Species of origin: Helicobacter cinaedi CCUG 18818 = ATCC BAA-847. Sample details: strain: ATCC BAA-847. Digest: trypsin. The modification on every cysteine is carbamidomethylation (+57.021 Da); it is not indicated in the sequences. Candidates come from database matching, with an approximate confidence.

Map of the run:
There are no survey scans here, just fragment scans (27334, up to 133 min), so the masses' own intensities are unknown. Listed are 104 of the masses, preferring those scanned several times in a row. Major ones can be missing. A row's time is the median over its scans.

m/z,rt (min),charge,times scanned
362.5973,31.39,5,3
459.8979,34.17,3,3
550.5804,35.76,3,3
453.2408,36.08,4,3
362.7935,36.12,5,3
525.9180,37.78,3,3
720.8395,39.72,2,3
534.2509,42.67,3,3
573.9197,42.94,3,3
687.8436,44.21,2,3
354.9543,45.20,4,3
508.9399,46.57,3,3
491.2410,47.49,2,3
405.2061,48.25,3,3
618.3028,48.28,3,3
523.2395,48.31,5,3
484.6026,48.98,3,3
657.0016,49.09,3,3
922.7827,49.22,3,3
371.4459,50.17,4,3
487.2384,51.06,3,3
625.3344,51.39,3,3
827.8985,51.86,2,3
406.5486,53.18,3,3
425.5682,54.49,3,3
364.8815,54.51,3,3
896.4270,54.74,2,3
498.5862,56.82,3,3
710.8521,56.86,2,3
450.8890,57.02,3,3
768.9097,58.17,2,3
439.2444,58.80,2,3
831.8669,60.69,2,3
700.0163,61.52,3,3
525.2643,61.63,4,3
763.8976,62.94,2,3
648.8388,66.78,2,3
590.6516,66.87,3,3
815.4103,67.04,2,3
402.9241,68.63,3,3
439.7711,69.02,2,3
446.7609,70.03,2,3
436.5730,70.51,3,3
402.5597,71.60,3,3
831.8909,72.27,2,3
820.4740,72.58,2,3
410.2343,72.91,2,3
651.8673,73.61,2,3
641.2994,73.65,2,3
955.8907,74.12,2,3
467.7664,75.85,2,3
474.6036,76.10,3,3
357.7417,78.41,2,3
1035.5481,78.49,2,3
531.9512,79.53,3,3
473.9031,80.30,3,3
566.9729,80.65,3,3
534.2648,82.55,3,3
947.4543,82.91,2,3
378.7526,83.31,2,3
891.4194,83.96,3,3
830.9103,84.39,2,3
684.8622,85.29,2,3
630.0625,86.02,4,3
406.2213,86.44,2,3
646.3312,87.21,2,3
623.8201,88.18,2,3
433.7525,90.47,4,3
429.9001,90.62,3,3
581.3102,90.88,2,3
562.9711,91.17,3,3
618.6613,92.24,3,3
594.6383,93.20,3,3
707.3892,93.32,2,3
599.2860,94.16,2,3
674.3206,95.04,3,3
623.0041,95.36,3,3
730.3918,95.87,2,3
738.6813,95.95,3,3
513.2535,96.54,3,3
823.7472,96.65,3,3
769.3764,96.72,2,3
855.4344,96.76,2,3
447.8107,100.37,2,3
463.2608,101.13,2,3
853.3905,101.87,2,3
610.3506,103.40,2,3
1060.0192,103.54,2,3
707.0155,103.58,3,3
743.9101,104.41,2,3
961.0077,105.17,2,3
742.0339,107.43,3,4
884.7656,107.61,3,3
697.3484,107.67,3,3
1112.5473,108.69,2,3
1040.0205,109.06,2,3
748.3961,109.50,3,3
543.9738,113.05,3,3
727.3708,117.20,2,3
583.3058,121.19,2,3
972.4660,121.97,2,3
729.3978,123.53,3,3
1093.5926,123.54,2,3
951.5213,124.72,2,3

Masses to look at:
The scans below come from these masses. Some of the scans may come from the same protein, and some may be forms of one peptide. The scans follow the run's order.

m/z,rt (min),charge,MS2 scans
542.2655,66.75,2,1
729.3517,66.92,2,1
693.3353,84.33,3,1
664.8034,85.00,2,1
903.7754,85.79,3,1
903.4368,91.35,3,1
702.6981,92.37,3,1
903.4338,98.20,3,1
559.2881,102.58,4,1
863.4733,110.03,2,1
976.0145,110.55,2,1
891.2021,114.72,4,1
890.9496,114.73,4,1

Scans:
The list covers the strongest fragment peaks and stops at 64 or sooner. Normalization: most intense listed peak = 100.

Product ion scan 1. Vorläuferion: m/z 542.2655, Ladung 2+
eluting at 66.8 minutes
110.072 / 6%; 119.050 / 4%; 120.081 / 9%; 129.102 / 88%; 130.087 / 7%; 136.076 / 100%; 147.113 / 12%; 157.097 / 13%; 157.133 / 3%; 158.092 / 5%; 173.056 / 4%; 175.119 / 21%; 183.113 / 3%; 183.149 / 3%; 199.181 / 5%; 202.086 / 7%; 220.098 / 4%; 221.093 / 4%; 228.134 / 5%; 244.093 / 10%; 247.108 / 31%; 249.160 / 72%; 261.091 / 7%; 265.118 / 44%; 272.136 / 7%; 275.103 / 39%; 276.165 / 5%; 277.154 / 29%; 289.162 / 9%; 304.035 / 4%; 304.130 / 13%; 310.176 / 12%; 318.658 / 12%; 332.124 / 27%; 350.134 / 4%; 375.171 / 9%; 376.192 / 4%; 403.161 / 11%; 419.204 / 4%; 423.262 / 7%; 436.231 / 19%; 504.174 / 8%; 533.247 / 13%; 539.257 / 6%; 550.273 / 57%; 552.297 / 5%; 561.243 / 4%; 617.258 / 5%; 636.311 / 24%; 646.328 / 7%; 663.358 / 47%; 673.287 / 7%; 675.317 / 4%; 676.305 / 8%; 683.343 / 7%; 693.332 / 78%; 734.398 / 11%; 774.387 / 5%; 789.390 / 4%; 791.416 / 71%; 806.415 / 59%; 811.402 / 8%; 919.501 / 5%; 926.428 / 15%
Candidates, best first:
- EYGALNFNR	firm
Protein: Lipoprotein LPP20-like domain-containing protein (HCCG_01333, A0ABN0BBC5)
Peaks accounted for: 120.081: imm F | 136.076: imm Y | 158.092: y1-NH3 | 175.119: y1 | 221.093: internal YG | 228.134: internal LN | 265.118: a2 | 272.136: y2-NH3 | 275.103: b2-H2O | 289.162: y2 | 332.124: b3-H2O | 350.134: b3 | 403.161: b4-H2O | 419.204: y3-NH3 | 436.231: y3 | 533.247: y4-NH3 | 550.273: y4 | 646.328: y5-NH3 | 663.358: y5 | 734.398: y6 | 774.387: y7-NH3 | 791.416: y7
Probable co-eluting peptide: YLIGPYNSR, 2+, precursor 541.79. Ions: 277.154: b2 | 376.192: y3 | 539.257: y4 | 636.311: y5 | 693.332: y6 | 806.415: y7 | 919.501: y8

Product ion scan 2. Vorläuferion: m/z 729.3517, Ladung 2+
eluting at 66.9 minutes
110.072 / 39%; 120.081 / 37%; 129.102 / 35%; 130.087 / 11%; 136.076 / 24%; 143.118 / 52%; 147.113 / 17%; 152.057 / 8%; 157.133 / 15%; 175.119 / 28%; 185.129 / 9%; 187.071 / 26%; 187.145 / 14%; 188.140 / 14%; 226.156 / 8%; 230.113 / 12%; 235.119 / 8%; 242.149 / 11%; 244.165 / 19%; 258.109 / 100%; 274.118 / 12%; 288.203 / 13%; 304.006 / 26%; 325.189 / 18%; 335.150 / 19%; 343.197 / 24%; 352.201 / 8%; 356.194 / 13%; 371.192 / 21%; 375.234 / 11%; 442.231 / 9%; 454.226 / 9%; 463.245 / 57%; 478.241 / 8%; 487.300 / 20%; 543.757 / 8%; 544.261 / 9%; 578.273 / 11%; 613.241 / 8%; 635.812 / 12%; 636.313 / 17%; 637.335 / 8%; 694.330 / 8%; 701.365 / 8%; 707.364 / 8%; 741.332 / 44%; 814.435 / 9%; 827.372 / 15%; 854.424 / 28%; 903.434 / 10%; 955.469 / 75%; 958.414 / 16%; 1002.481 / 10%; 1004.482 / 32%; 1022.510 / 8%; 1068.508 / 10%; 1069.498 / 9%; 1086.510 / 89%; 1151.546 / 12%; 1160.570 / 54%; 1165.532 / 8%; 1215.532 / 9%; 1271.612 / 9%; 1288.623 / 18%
Candidates, best first:
- ADAIMTIYDCRK isolated at M+1	firm
Protein: Lipoprotein LPP20-like domain-containing protein (HCCG_01333, A0ABN0BBC5)
Peaks accounted for: 129.102: y1-H2O | 130.087: y1-NH3 | 136.076: imm Y | 147.113: y1 | 157.133: internal AI-CO | 185.129: internal AI | 187.071: b2 | 230.113: a3 | 258.109: b3 | 343.197: a4 | 371.192: b4 | 463.245: y3 | 478.241: y7^2 | 543.757: y8^2 | 544.261: y8^2 13C | 578.273: y4 | 635.812: y10^2 | 636.313: y10^2 13C | 741.332: y5 | 854.424: y6 | 955.469: y7 | 1068.508: y8-H2O | 1086.510: y8

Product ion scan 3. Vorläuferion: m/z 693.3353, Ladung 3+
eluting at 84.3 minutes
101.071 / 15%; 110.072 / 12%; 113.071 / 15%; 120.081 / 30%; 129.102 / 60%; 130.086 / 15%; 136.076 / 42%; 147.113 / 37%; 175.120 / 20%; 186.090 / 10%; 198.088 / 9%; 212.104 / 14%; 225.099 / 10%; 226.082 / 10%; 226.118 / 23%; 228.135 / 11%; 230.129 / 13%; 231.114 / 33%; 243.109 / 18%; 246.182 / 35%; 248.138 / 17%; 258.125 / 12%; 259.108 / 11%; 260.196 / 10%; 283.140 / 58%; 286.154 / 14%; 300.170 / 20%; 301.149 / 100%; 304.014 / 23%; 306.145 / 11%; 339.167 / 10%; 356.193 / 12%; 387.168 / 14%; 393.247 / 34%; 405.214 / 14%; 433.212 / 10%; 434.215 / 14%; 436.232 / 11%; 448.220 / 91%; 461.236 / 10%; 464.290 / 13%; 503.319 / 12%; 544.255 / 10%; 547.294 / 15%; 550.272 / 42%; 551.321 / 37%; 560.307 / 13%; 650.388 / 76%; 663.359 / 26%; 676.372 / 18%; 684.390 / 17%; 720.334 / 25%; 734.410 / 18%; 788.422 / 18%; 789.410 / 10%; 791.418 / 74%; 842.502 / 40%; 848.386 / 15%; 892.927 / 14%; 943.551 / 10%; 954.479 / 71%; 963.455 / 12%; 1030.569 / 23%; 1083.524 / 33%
Candidates, best first:
- QFQNSFNKEYGALNFNR isolated at M+1	good
Protein: Lipoprotein LPP20-like domain-containing protein (HCCG_01333, A0ABN0BBC5)
Peaks accounted for: 101.071: a1 | 120.081: imm F | 136.076: imm Y | 175.120: y1 | 248.138: a2 | 258.125: b2-H2O | 259.108: b2-NH3 | 356.193: internal GALN | 387.168: b3-NH3 | 405.214: internal YGAL | 436.232: y3 | 550.272: y4 | 663.359: y5 | 791.418: y7 | 892.927: y15-NH3^2 | 954.479: y8 | 1083.524: y9

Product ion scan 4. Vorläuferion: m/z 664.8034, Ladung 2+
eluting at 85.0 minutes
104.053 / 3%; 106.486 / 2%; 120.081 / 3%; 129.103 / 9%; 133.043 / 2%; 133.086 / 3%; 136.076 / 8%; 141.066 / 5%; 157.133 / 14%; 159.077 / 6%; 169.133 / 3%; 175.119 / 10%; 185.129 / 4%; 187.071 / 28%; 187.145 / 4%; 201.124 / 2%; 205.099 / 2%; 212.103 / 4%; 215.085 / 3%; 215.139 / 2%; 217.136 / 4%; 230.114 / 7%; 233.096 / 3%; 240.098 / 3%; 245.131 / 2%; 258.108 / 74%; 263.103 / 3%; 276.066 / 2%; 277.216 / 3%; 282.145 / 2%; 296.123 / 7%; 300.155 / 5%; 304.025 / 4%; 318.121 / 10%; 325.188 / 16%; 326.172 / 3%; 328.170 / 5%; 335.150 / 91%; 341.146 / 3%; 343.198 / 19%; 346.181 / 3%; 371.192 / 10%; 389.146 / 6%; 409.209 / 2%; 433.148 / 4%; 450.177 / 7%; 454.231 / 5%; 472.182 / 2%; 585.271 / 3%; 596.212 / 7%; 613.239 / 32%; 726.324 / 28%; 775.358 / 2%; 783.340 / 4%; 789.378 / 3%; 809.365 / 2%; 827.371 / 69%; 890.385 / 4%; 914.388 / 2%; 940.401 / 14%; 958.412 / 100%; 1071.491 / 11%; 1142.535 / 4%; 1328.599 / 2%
Candidates, best first:
- ADAIMTIYDCR	firm
Protein: Lipoprotein LPP20-like domain-containing protein (HCCG_01333, A0ABN0BBC5)
Peaks accounted for: 104.053: imm M | 133.043: imm C(cam) | 136.076: imm Y | 157.133: internal AI-CO | 159.077: a2 | 175.119: y1 | 185.129: internal AI | 187.071: b2 | 187.145: internal TI-CO | 205.099: internal MT-CO | 215.085: internal MT-H2O | 215.139: internal TI | 217.136: internal IM-CO | 230.114: a3 | 233.096: internal MT | 240.098: b3-H2O | 245.131: internal IM | 258.108: b3 | 276.066: internal DC | 300.155: internal DAI | 318.121: y2-NH3 | 328.170: internal IMT-H2O | 335.150: y2 | 343.198: a4 | 346.181: internal IMT | 371.192: b4 | 433.148: y3-NH3 | 450.177: y3 | 585.271: b6-H2O | 596.212: y4-NH3 | 613.239: y4 | 726.324: y5 | 809.365: y6-H2O | 827.371: y6 | 940.401: y7-H2O | 958.412: y7 | 1071.491: y8 | 1142.535: y9 | 1328.599: parent

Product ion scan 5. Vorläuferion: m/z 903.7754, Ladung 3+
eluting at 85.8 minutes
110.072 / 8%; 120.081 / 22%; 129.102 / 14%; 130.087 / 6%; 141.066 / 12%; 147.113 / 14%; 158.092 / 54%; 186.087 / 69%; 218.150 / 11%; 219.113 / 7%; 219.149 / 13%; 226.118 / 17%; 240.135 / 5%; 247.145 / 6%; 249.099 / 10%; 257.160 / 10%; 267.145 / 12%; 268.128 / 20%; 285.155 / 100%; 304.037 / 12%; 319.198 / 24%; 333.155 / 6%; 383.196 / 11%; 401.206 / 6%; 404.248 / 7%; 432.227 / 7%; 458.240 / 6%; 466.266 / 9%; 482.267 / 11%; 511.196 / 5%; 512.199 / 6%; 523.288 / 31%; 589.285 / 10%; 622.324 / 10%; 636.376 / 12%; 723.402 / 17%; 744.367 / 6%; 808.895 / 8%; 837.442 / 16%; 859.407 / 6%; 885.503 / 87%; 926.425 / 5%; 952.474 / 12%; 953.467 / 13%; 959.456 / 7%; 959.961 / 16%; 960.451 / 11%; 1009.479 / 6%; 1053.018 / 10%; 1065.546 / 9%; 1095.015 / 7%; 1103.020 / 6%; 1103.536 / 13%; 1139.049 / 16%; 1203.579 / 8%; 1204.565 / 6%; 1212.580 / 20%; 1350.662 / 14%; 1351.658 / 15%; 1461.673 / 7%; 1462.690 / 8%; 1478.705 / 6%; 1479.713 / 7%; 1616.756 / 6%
Candidates, best first:
- NAVFATSVSNTHQGN(+0.98)NIDNSLGFTAK isolated at M+1	tentative
- NAVFATSVSNTHQGNN(+0.98)IDNSLGFTAK isolated at M+1	speculative
- NAVFATSVSNTHQ(+0.98)GNNIDNSLGFTAK isolated at M+1	speculative
Protein: Lipoprotein LPP20-like domain-containing protein (HCCG_01333, A0ABN0BBC5)
Peaks accounted for under the best match: 110.072: imm H | 120.081: imm F | 129.102: y1-H2O | 130.087: y1-NH3 | 147.113: y1 | 158.092: a2 | 186.087: b2 | 218.150: y2 | 219.113: internal FA | 219.149: internal VF-CO | 247.145: internal VF | 257.160: a3 | 267.145: b3-H2O | 268.128: b3-NH3 | 285.155: b3 | 319.198: y3 | 432.227: b4 | 466.266: y4 | 523.288: y5 | 636.376: y6 | 723.402: y7 | 808.895: y15^2 | 837.442: y8 | 859.407: y16^2 | 952.474: y9 | 959.961: y18^2 | 1009.479: y19^2 | 1053.018: y20^2 | 1065.546: y10 | 1095.015: y21-NH3^2 | 1103.536: y21^2 | 1139.049: y22^2 | 1203.579: y23-H2O^2 | 1212.580: y23^2 | 1351.658: y13 | 1461.673: y14-H2O | 1462.690: y14-NH3 | 1479.713: y14 | 1616.756: y15

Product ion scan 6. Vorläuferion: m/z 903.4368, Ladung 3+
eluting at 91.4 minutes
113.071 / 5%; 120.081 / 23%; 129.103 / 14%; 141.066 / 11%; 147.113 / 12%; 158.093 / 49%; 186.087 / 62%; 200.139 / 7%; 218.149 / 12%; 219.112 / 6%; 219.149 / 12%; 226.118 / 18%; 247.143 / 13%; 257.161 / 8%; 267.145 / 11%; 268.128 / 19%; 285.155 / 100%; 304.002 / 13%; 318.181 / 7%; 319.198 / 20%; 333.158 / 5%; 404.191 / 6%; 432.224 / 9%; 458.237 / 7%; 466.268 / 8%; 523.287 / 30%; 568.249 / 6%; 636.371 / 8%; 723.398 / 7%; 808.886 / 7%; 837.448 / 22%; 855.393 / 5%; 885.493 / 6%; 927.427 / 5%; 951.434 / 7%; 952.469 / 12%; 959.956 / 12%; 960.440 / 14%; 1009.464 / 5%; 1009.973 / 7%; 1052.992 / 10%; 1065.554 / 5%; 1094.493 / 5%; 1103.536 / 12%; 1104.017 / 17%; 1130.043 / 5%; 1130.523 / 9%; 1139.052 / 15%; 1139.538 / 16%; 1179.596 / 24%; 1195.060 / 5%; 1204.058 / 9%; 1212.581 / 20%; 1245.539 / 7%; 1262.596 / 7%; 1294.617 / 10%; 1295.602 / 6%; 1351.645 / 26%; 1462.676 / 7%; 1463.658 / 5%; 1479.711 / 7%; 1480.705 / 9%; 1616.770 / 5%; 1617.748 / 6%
Candidates, best first:
- NAVFATSVSNTHQGN(+0.98)NIDNSLGFTAK	good
- NAVFATSVSNTHQGNN(+0.98)IDNSLGFTAK	speculative
The doubt is over which residue is modified.
Protein: Lipoprotein LPP20-like domain-containing protein (HCCG_01333, A0ABN0BBC5)
Peaks accounted for under the best match: 120.081: imm F | 129.103: y1-H2O | 147.113: y1 | 158.093: a2 | 186.087: b2 | 200.139: y2-H2O | 218.149: y2 | 219.112: internal FA | 219.149: internal VF-CO | 247.143: internal VF | 257.161: a3 | 267.145: b3-H2O | 268.128: b3-NH3 | 285.155: b3 | 318.181: internal AVF | 319.198: y3 | 432.224: b4 | 466.268: y4 | 523.287: y5 | 636.371: y6 | 723.398: y7 | 808.886: y15^2 | 837.448: y8 | 927.427: b18-H2O^2 | 951.434: y18-NH3^2 | 952.469: y9 | 959.956: y18^2 | 1009.464: y19^2 | 1009.973: y19^2 13C | 1052.992: y20^2 | 1065.554: y10 | 1103.536: y21^2 | 1130.043: y22-H2O^2 | 1130.523: y22-NH3^2 | 1139.052: y22^2 | 1179.596: y11 | 1204.058: y23-NH3^2 | 1212.581: y23^2 | 1294.617: y12 | 1351.645: y13 | 1462.676: y14-NH3 | 1479.711: y14 | 1480.705: y14 13C | 1616.770: y15

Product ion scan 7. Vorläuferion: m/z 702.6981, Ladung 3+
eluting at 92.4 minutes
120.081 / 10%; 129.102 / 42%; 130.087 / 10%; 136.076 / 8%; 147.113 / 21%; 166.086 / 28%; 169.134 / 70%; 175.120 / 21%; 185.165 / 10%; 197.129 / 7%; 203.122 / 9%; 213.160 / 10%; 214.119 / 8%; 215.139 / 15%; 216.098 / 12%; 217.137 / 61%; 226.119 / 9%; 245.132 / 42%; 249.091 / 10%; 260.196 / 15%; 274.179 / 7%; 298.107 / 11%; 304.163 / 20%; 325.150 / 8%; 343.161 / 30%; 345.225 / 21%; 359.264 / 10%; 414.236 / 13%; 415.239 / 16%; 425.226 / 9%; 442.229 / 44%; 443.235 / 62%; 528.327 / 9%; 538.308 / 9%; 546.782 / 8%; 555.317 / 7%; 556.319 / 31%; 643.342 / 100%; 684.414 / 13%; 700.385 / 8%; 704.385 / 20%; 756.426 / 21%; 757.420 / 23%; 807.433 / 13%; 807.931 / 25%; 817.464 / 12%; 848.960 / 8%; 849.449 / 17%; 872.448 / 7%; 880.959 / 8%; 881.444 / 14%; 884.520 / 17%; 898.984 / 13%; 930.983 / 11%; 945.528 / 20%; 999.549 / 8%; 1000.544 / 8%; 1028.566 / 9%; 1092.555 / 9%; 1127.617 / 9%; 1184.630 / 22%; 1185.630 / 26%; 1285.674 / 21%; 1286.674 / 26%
Candidates, best first: unknown

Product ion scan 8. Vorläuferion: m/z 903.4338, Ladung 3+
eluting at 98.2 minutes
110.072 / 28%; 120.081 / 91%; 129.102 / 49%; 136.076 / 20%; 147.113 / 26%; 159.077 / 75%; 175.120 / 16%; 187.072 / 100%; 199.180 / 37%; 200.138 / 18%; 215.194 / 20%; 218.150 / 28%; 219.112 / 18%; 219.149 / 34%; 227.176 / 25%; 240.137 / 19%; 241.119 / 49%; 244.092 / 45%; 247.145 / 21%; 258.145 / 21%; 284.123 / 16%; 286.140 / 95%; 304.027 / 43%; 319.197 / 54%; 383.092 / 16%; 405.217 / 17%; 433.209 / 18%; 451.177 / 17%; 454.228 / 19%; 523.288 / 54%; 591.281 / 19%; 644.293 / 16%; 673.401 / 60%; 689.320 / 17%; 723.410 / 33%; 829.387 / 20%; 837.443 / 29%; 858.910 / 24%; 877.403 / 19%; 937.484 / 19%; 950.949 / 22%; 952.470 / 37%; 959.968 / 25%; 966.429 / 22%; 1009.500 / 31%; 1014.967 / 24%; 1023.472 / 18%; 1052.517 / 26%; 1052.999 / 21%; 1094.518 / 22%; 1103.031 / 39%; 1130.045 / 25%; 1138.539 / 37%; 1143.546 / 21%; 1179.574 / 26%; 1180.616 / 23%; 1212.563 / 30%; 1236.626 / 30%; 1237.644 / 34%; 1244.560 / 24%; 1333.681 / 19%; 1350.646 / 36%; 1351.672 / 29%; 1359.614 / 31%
The same precursor as scan 6, but 7 min later. A modification may sit on another residue here, which would move the fragments between the two sites. Shared peaks include scan 6's y1, y2, y3, y5, y7, y8 and y9.
Candidates, best first:
- N(+0.98)AVFATSVSNTHQGNNIDNSLGFTAK	firm
Protein: Lipoprotein LPP20-like domain-containing protein (HCCG_01333, A0ABN0BBC5)
Peaks accounted for: 110.072: imm H | 120.081: imm F | 129.102: y1-H2O | 147.113: y1 | 159.077: a2 | 187.072: b2 | 200.138: y2-H2O | 218.150: y2 | 219.112: internal FA | 219.149: internal VF-CO | 247.145: internal VF | 258.145: a3 | 286.140: b3 | 319.197: y3 | 433.209: b4 | 523.288: y5 | 723.410: y7 | 837.443: y8 | 858.910: y16^2 | 950.949: y18-NH3^2 | 952.470: y9 | 1052.517: y20^2 | 1094.518: y21-NH3^2 | 1103.031: y21^2 | 1130.045: y22-NH3^2 | 1138.539: y22^2 | 1212.563: b12-H2O | 1350.646: y13

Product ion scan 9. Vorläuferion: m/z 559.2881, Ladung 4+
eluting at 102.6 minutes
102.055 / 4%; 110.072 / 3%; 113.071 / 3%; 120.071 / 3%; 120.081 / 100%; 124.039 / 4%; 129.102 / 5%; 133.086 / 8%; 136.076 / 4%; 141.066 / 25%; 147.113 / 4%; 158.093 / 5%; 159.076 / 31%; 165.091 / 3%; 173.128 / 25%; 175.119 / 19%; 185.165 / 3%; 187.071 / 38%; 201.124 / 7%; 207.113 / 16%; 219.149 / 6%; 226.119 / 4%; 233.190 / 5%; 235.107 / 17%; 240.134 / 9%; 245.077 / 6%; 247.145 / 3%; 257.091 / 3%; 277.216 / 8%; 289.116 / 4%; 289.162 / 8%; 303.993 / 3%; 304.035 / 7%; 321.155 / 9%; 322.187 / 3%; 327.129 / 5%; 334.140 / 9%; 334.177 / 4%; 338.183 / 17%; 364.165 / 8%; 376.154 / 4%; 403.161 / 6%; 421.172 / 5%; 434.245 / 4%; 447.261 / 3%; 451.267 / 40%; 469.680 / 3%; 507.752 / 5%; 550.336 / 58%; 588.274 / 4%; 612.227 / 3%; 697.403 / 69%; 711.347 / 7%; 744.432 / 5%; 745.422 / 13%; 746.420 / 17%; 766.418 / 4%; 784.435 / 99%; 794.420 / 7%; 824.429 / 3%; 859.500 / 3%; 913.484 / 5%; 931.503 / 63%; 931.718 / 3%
Candidates, best first: no confident match

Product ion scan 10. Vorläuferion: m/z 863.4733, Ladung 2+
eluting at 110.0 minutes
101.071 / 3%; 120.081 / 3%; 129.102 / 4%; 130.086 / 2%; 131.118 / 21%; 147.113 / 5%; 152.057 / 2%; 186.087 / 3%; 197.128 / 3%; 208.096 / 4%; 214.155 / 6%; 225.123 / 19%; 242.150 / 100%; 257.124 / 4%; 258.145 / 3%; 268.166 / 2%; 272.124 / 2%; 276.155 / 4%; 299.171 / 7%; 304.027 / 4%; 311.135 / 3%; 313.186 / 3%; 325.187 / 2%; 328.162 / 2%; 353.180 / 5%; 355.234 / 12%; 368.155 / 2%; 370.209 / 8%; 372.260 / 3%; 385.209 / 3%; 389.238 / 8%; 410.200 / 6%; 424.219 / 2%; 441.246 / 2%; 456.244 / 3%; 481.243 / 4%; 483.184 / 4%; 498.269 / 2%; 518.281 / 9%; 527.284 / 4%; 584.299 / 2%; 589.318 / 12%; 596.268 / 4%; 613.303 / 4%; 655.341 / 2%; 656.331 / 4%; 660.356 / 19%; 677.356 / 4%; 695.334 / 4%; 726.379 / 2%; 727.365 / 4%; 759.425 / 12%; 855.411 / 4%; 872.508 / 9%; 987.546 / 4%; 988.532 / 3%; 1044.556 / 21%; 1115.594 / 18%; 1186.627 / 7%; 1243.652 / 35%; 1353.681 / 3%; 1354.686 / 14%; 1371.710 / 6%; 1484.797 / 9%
Candidates, best first:
- LQIQGAAGDIVAAELEK	firm
Protein: Lipoprotein LPP20-like domain-containing protein (HCCG_01333, A0ABN0BBC5)
Peaks accounted for: 101.071: imm Q | 129.102: y1-H2O | 130.086: y1-NH3 | 147.113: y1 | 186.087: internal QG | 214.155: a2 | 225.123: b2-NH3 | 242.150: b2 | 257.124: internal QGA | 258.145: y2-H2O | 272.124: internal AAE | 276.155: y2 | 299.171: internal IQG | 328.162: internal QGAA | 355.234: b3 | 370.209: internal QIQ | 385.209: internal GDIV | 389.238: y3 | 518.281: y4 | 589.318: y5 | 660.356: y6 | 677.356: y14-H2O^2 | 759.425: y7 | 872.508: y8 | 1044.556: y10 | 1115.594: y11 | 1186.627: y12 | 1243.652: y13 | 1354.686: y14-NH3 | 1371.710: y14 | 1484.797: y15

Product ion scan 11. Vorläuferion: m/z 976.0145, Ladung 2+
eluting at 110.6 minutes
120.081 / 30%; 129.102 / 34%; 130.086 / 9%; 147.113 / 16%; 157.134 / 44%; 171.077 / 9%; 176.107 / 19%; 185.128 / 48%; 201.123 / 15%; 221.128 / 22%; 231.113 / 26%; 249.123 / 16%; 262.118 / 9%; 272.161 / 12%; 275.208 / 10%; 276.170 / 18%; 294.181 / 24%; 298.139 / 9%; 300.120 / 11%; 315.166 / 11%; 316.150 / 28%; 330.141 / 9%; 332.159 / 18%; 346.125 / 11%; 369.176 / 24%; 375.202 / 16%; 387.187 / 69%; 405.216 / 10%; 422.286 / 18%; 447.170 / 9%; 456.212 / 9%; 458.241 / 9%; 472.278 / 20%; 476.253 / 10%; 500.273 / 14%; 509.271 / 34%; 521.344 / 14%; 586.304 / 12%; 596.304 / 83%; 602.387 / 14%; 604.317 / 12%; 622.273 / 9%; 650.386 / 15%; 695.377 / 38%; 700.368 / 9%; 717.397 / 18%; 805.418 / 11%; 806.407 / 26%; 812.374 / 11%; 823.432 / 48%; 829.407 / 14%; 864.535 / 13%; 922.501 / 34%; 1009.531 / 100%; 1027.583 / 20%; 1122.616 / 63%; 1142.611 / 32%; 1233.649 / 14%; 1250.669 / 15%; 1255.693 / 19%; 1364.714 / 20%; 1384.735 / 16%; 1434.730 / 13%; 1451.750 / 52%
Candidates, best first:
- ALSDISNQLSVQVSSQFK	firm
Protein: Lipoprotein LPP20-like domain-containing protein (HCCG_01333, A0ABN0BBC5)
Peaks accounted for: 120.081: imm F | 129.102: y1-H2O | 130.086: y1-NH3 | 147.113: y1 | 157.134: a2 | 185.128: b2 | 201.123: internal LS | 272.161: b3 | 276.170: y2-H2O | 294.181: y2 | 298.139: internal LSD-H2O | 315.166: internal ISN | 316.150: internal LSD | 330.141: internal SNQ | 369.176: b4-H2O | 387.187: b4 | 405.216: y3-NH3 | 472.278: a5 | 500.273: b5 | 509.271: y4 | 596.304: y5 | 695.377: y6 | 805.418: y7-H2O | 806.407: y7-NH3 | 812.374: b8-NH3 | 823.432: y7 | 829.407: b8 | 922.501: y8 | 1009.531: y9 | 1122.616: y10 | 1233.649: y11-NH3 | 1250.669: y11 | 1364.714: y12 | 1434.730: y13-NH3 | 1451.750: y13
Probable co-eluting peptide: FTTSEEIDYTIEVFKK, 2+, precursor 975.49. Ions: 249.123: b2 | 275.208: y2 | 521.344: y4 | 650.386: y5 | 1027.583: y8 | 1142.611: y9 | 1255.693: y10 | 1384.735: y11

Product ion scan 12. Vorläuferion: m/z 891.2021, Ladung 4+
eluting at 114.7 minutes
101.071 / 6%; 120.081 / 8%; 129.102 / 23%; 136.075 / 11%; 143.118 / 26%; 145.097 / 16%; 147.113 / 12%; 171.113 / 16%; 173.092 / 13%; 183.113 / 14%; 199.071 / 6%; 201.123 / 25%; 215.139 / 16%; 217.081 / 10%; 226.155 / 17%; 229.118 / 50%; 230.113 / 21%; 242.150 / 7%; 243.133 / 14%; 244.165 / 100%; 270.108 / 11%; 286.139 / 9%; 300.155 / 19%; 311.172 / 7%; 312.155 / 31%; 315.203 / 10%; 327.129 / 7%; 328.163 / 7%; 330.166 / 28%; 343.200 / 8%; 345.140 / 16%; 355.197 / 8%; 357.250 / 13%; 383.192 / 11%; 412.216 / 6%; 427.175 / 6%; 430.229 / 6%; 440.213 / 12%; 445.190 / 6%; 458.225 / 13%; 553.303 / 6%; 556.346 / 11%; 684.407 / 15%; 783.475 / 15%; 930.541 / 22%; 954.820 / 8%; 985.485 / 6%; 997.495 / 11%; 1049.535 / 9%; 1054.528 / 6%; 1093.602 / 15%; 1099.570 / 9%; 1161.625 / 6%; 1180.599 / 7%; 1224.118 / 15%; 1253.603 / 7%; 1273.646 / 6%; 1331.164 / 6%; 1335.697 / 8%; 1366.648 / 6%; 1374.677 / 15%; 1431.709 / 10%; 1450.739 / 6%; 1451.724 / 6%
Candidates, best first:
- LDTAGIELSDVSYVKDEFKDNQYFVQAQIPK isolated at M+1	firm
Protein: Lipoprotein LPP20-like domain-containing protein (HCCG_01333, A0ABN0BBC5)
Peaks accounted for: 101.071: imm Q | 120.081: imm F | 129.102: y1-H2O | 136.075: imm Y | 143.118: internal GI-CO | 145.097: internal TA-CO | 147.113: y1 | 171.113: internal GI | 173.092: internal TA | 199.071: internal DT-H2O | 201.123: a2 | 215.139: internal IE-CO | 217.081: internal DT | 226.155: y2-H2O | 229.118: b2 | 230.113: internal TAG | 242.150: internal QI | 243.133: internal IE | 244.165: y2 | 300.155: internal GIE | 312.155: b3-H2O | 328.163: internal QAQ | 330.166: b3 | 343.200: internal VKD | 345.140: internal DTAG | 357.250: y3 | 383.192: b4-H2O | 430.229: a5 | 440.213: b5-H2O | 445.190: internal ELSD | 458.225: b5 | 553.303: b6-H2O | 556.346: y5 | 684.407: y6 | 783.475: y7 | 930.541: y8 | 985.485: y16^2 | 997.495: y25^3 | 1049.535: y17^2 | 1093.602: y9 | 1180.599: y19^2 | 1224.118: y20^2 | 1273.646: y21^2 | 1331.164: y22^2 | 1335.697: y11 | 1374.677: y23^2 | 1450.739: y12

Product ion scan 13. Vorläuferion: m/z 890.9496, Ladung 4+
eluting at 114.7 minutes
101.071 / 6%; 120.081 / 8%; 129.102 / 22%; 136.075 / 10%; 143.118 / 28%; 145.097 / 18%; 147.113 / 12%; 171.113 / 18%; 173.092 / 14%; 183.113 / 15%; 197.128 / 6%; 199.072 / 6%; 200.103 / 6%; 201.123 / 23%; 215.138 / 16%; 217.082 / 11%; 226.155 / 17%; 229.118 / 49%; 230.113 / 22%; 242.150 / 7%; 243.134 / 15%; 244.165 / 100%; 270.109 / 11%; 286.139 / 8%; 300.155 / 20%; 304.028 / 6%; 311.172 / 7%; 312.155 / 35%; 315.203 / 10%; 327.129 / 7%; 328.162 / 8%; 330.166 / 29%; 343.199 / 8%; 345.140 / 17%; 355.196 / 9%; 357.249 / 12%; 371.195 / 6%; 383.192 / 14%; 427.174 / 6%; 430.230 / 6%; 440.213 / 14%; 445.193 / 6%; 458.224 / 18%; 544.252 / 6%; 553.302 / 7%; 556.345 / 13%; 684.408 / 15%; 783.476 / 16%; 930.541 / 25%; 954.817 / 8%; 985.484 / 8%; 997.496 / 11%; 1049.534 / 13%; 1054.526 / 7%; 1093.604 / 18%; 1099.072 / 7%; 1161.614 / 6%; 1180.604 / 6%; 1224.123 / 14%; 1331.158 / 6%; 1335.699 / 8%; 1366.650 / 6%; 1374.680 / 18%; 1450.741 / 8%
Candidates, best first:
- LDTAGIELSDVSYVKDEFKDNQYFVQAQIPK	firm
Protein: Lipoprotein LPP20-like domain-containing protein (HCCG_01333, A0ABN0BBC5)
Peaks accounted for: 101.071: imm Q | 120.081: imm F | 129.102: y1-H2O | 136.075: imm Y | 143.118: internal GI-CO | 145.097: internal TA-CO | 147.113: y1 | 171.113: internal GI | 173.092: internal TA | 199.072: internal DT-H2O | 200.103: internal QA | 201.123: a2 | 215.138: internal IE-CO | 217.082: internal DT | 226.155: y2-H2O | 229.118: b2 | 230.113: internal TAG | 242.150: internal QI | 243.134: internal IE | 244.165: y2 | 300.155: internal GIE | 312.155: b3-H2O | 328.162: internal QAQ | 330.166: b3 | 343.199: internal VKD | 345.140: internal DTAG | 357.249: y3 | 371.195: internal AGIE | 383.192: b4-H2O | 430.230: a5 | 440.213: b5-H2O | 445.193: internal ELSD | 458.224: b5 | 553.302: b6-H2O | 556.345: y5 | 684.408: y6 | 783.476: y7 | 930.541: y8 | 985.484: y16^2 | 997.496: y25^3 | 1049.534: y17^2 | 1093.604: y9 | 1099.072: y18^2 | 1180.604: y19^2 | 1224.123: y20^2 | 1331.158: y22^2 | 1335.699: y11 | 1374.680: y23^2 | 1450.741: y12

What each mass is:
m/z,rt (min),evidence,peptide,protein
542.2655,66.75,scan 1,EYGALNFNR,Lipoprotein LPP20-like domain-containing protein (A0ABN0BBC5)
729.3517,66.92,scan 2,ADAIMTIYDCRK isolated at M+1,Lipoprotein LPP20-like domain-containing protein (A0ABN0BBC5)
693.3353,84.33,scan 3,QFQNSFNKEYGALNFNR isolated at M+1,Lipoprotein LPP20-like domain-containing protein (A0ABN0BBC5)
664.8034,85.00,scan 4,ADAIMTIYDCR,Lipoprotein LPP20-like domain-containing protein (A0ABN0BBC5)
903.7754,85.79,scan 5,NAVFATSVSNTHQGN(+0.98)NIDNSLGFTAK isolated at M+1 (uncertain),Lipoprotein LPP20-like domain-containing protein (A0ABN0BBC5)
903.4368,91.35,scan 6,NAVFATSVSNTHQGN(+0.98)NIDNSLGFTAK (site uncertain),Lipoprotein LPP20-like domain-containing protein (A0ABN0BBC5)
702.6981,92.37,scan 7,unlabelled,-
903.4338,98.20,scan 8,N(+0.98)AVFATSVSNTHQGNNIDNSLGFTAK,Lipoprotein LPP20-like domain-containing protein (A0ABN0BBC5)
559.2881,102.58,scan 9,unlabelled,-
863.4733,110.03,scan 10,LQIQGAAGDIVAAELEK,Lipoprotein LPP20-like domain-containing protein (A0ABN0BBC5)
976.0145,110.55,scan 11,ALSDISNQLSVQVSSQFK,Lipoprotein LPP20-like domain-containing protein (A0ABN0BBC5)
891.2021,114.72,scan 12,LDTAGIELSDVSYVKDEFKDNQYFVQAQIPK isolated at M+1,Lipoprotein LPP20-like domain-containing protein (A0ABN0BBC5)
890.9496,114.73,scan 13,LDTAGIELSDVSYVKDEFKDNQYFVQAQIPK,Lipoprotein LPP20-like domain-containing protein (A0ABN0BBC5)

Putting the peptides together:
- Scans 1, 2, 3, 4, 5, 6, 8, 10, 11, 12 and 13: 8 peptides of Lipoprotein LPP20-like domain-containing protein (HCCG_01333, A0ABN0BBC5). These scans cover residues 55-72, 92-122, 128-144, 201-217 and 249-286 of its 302 residues.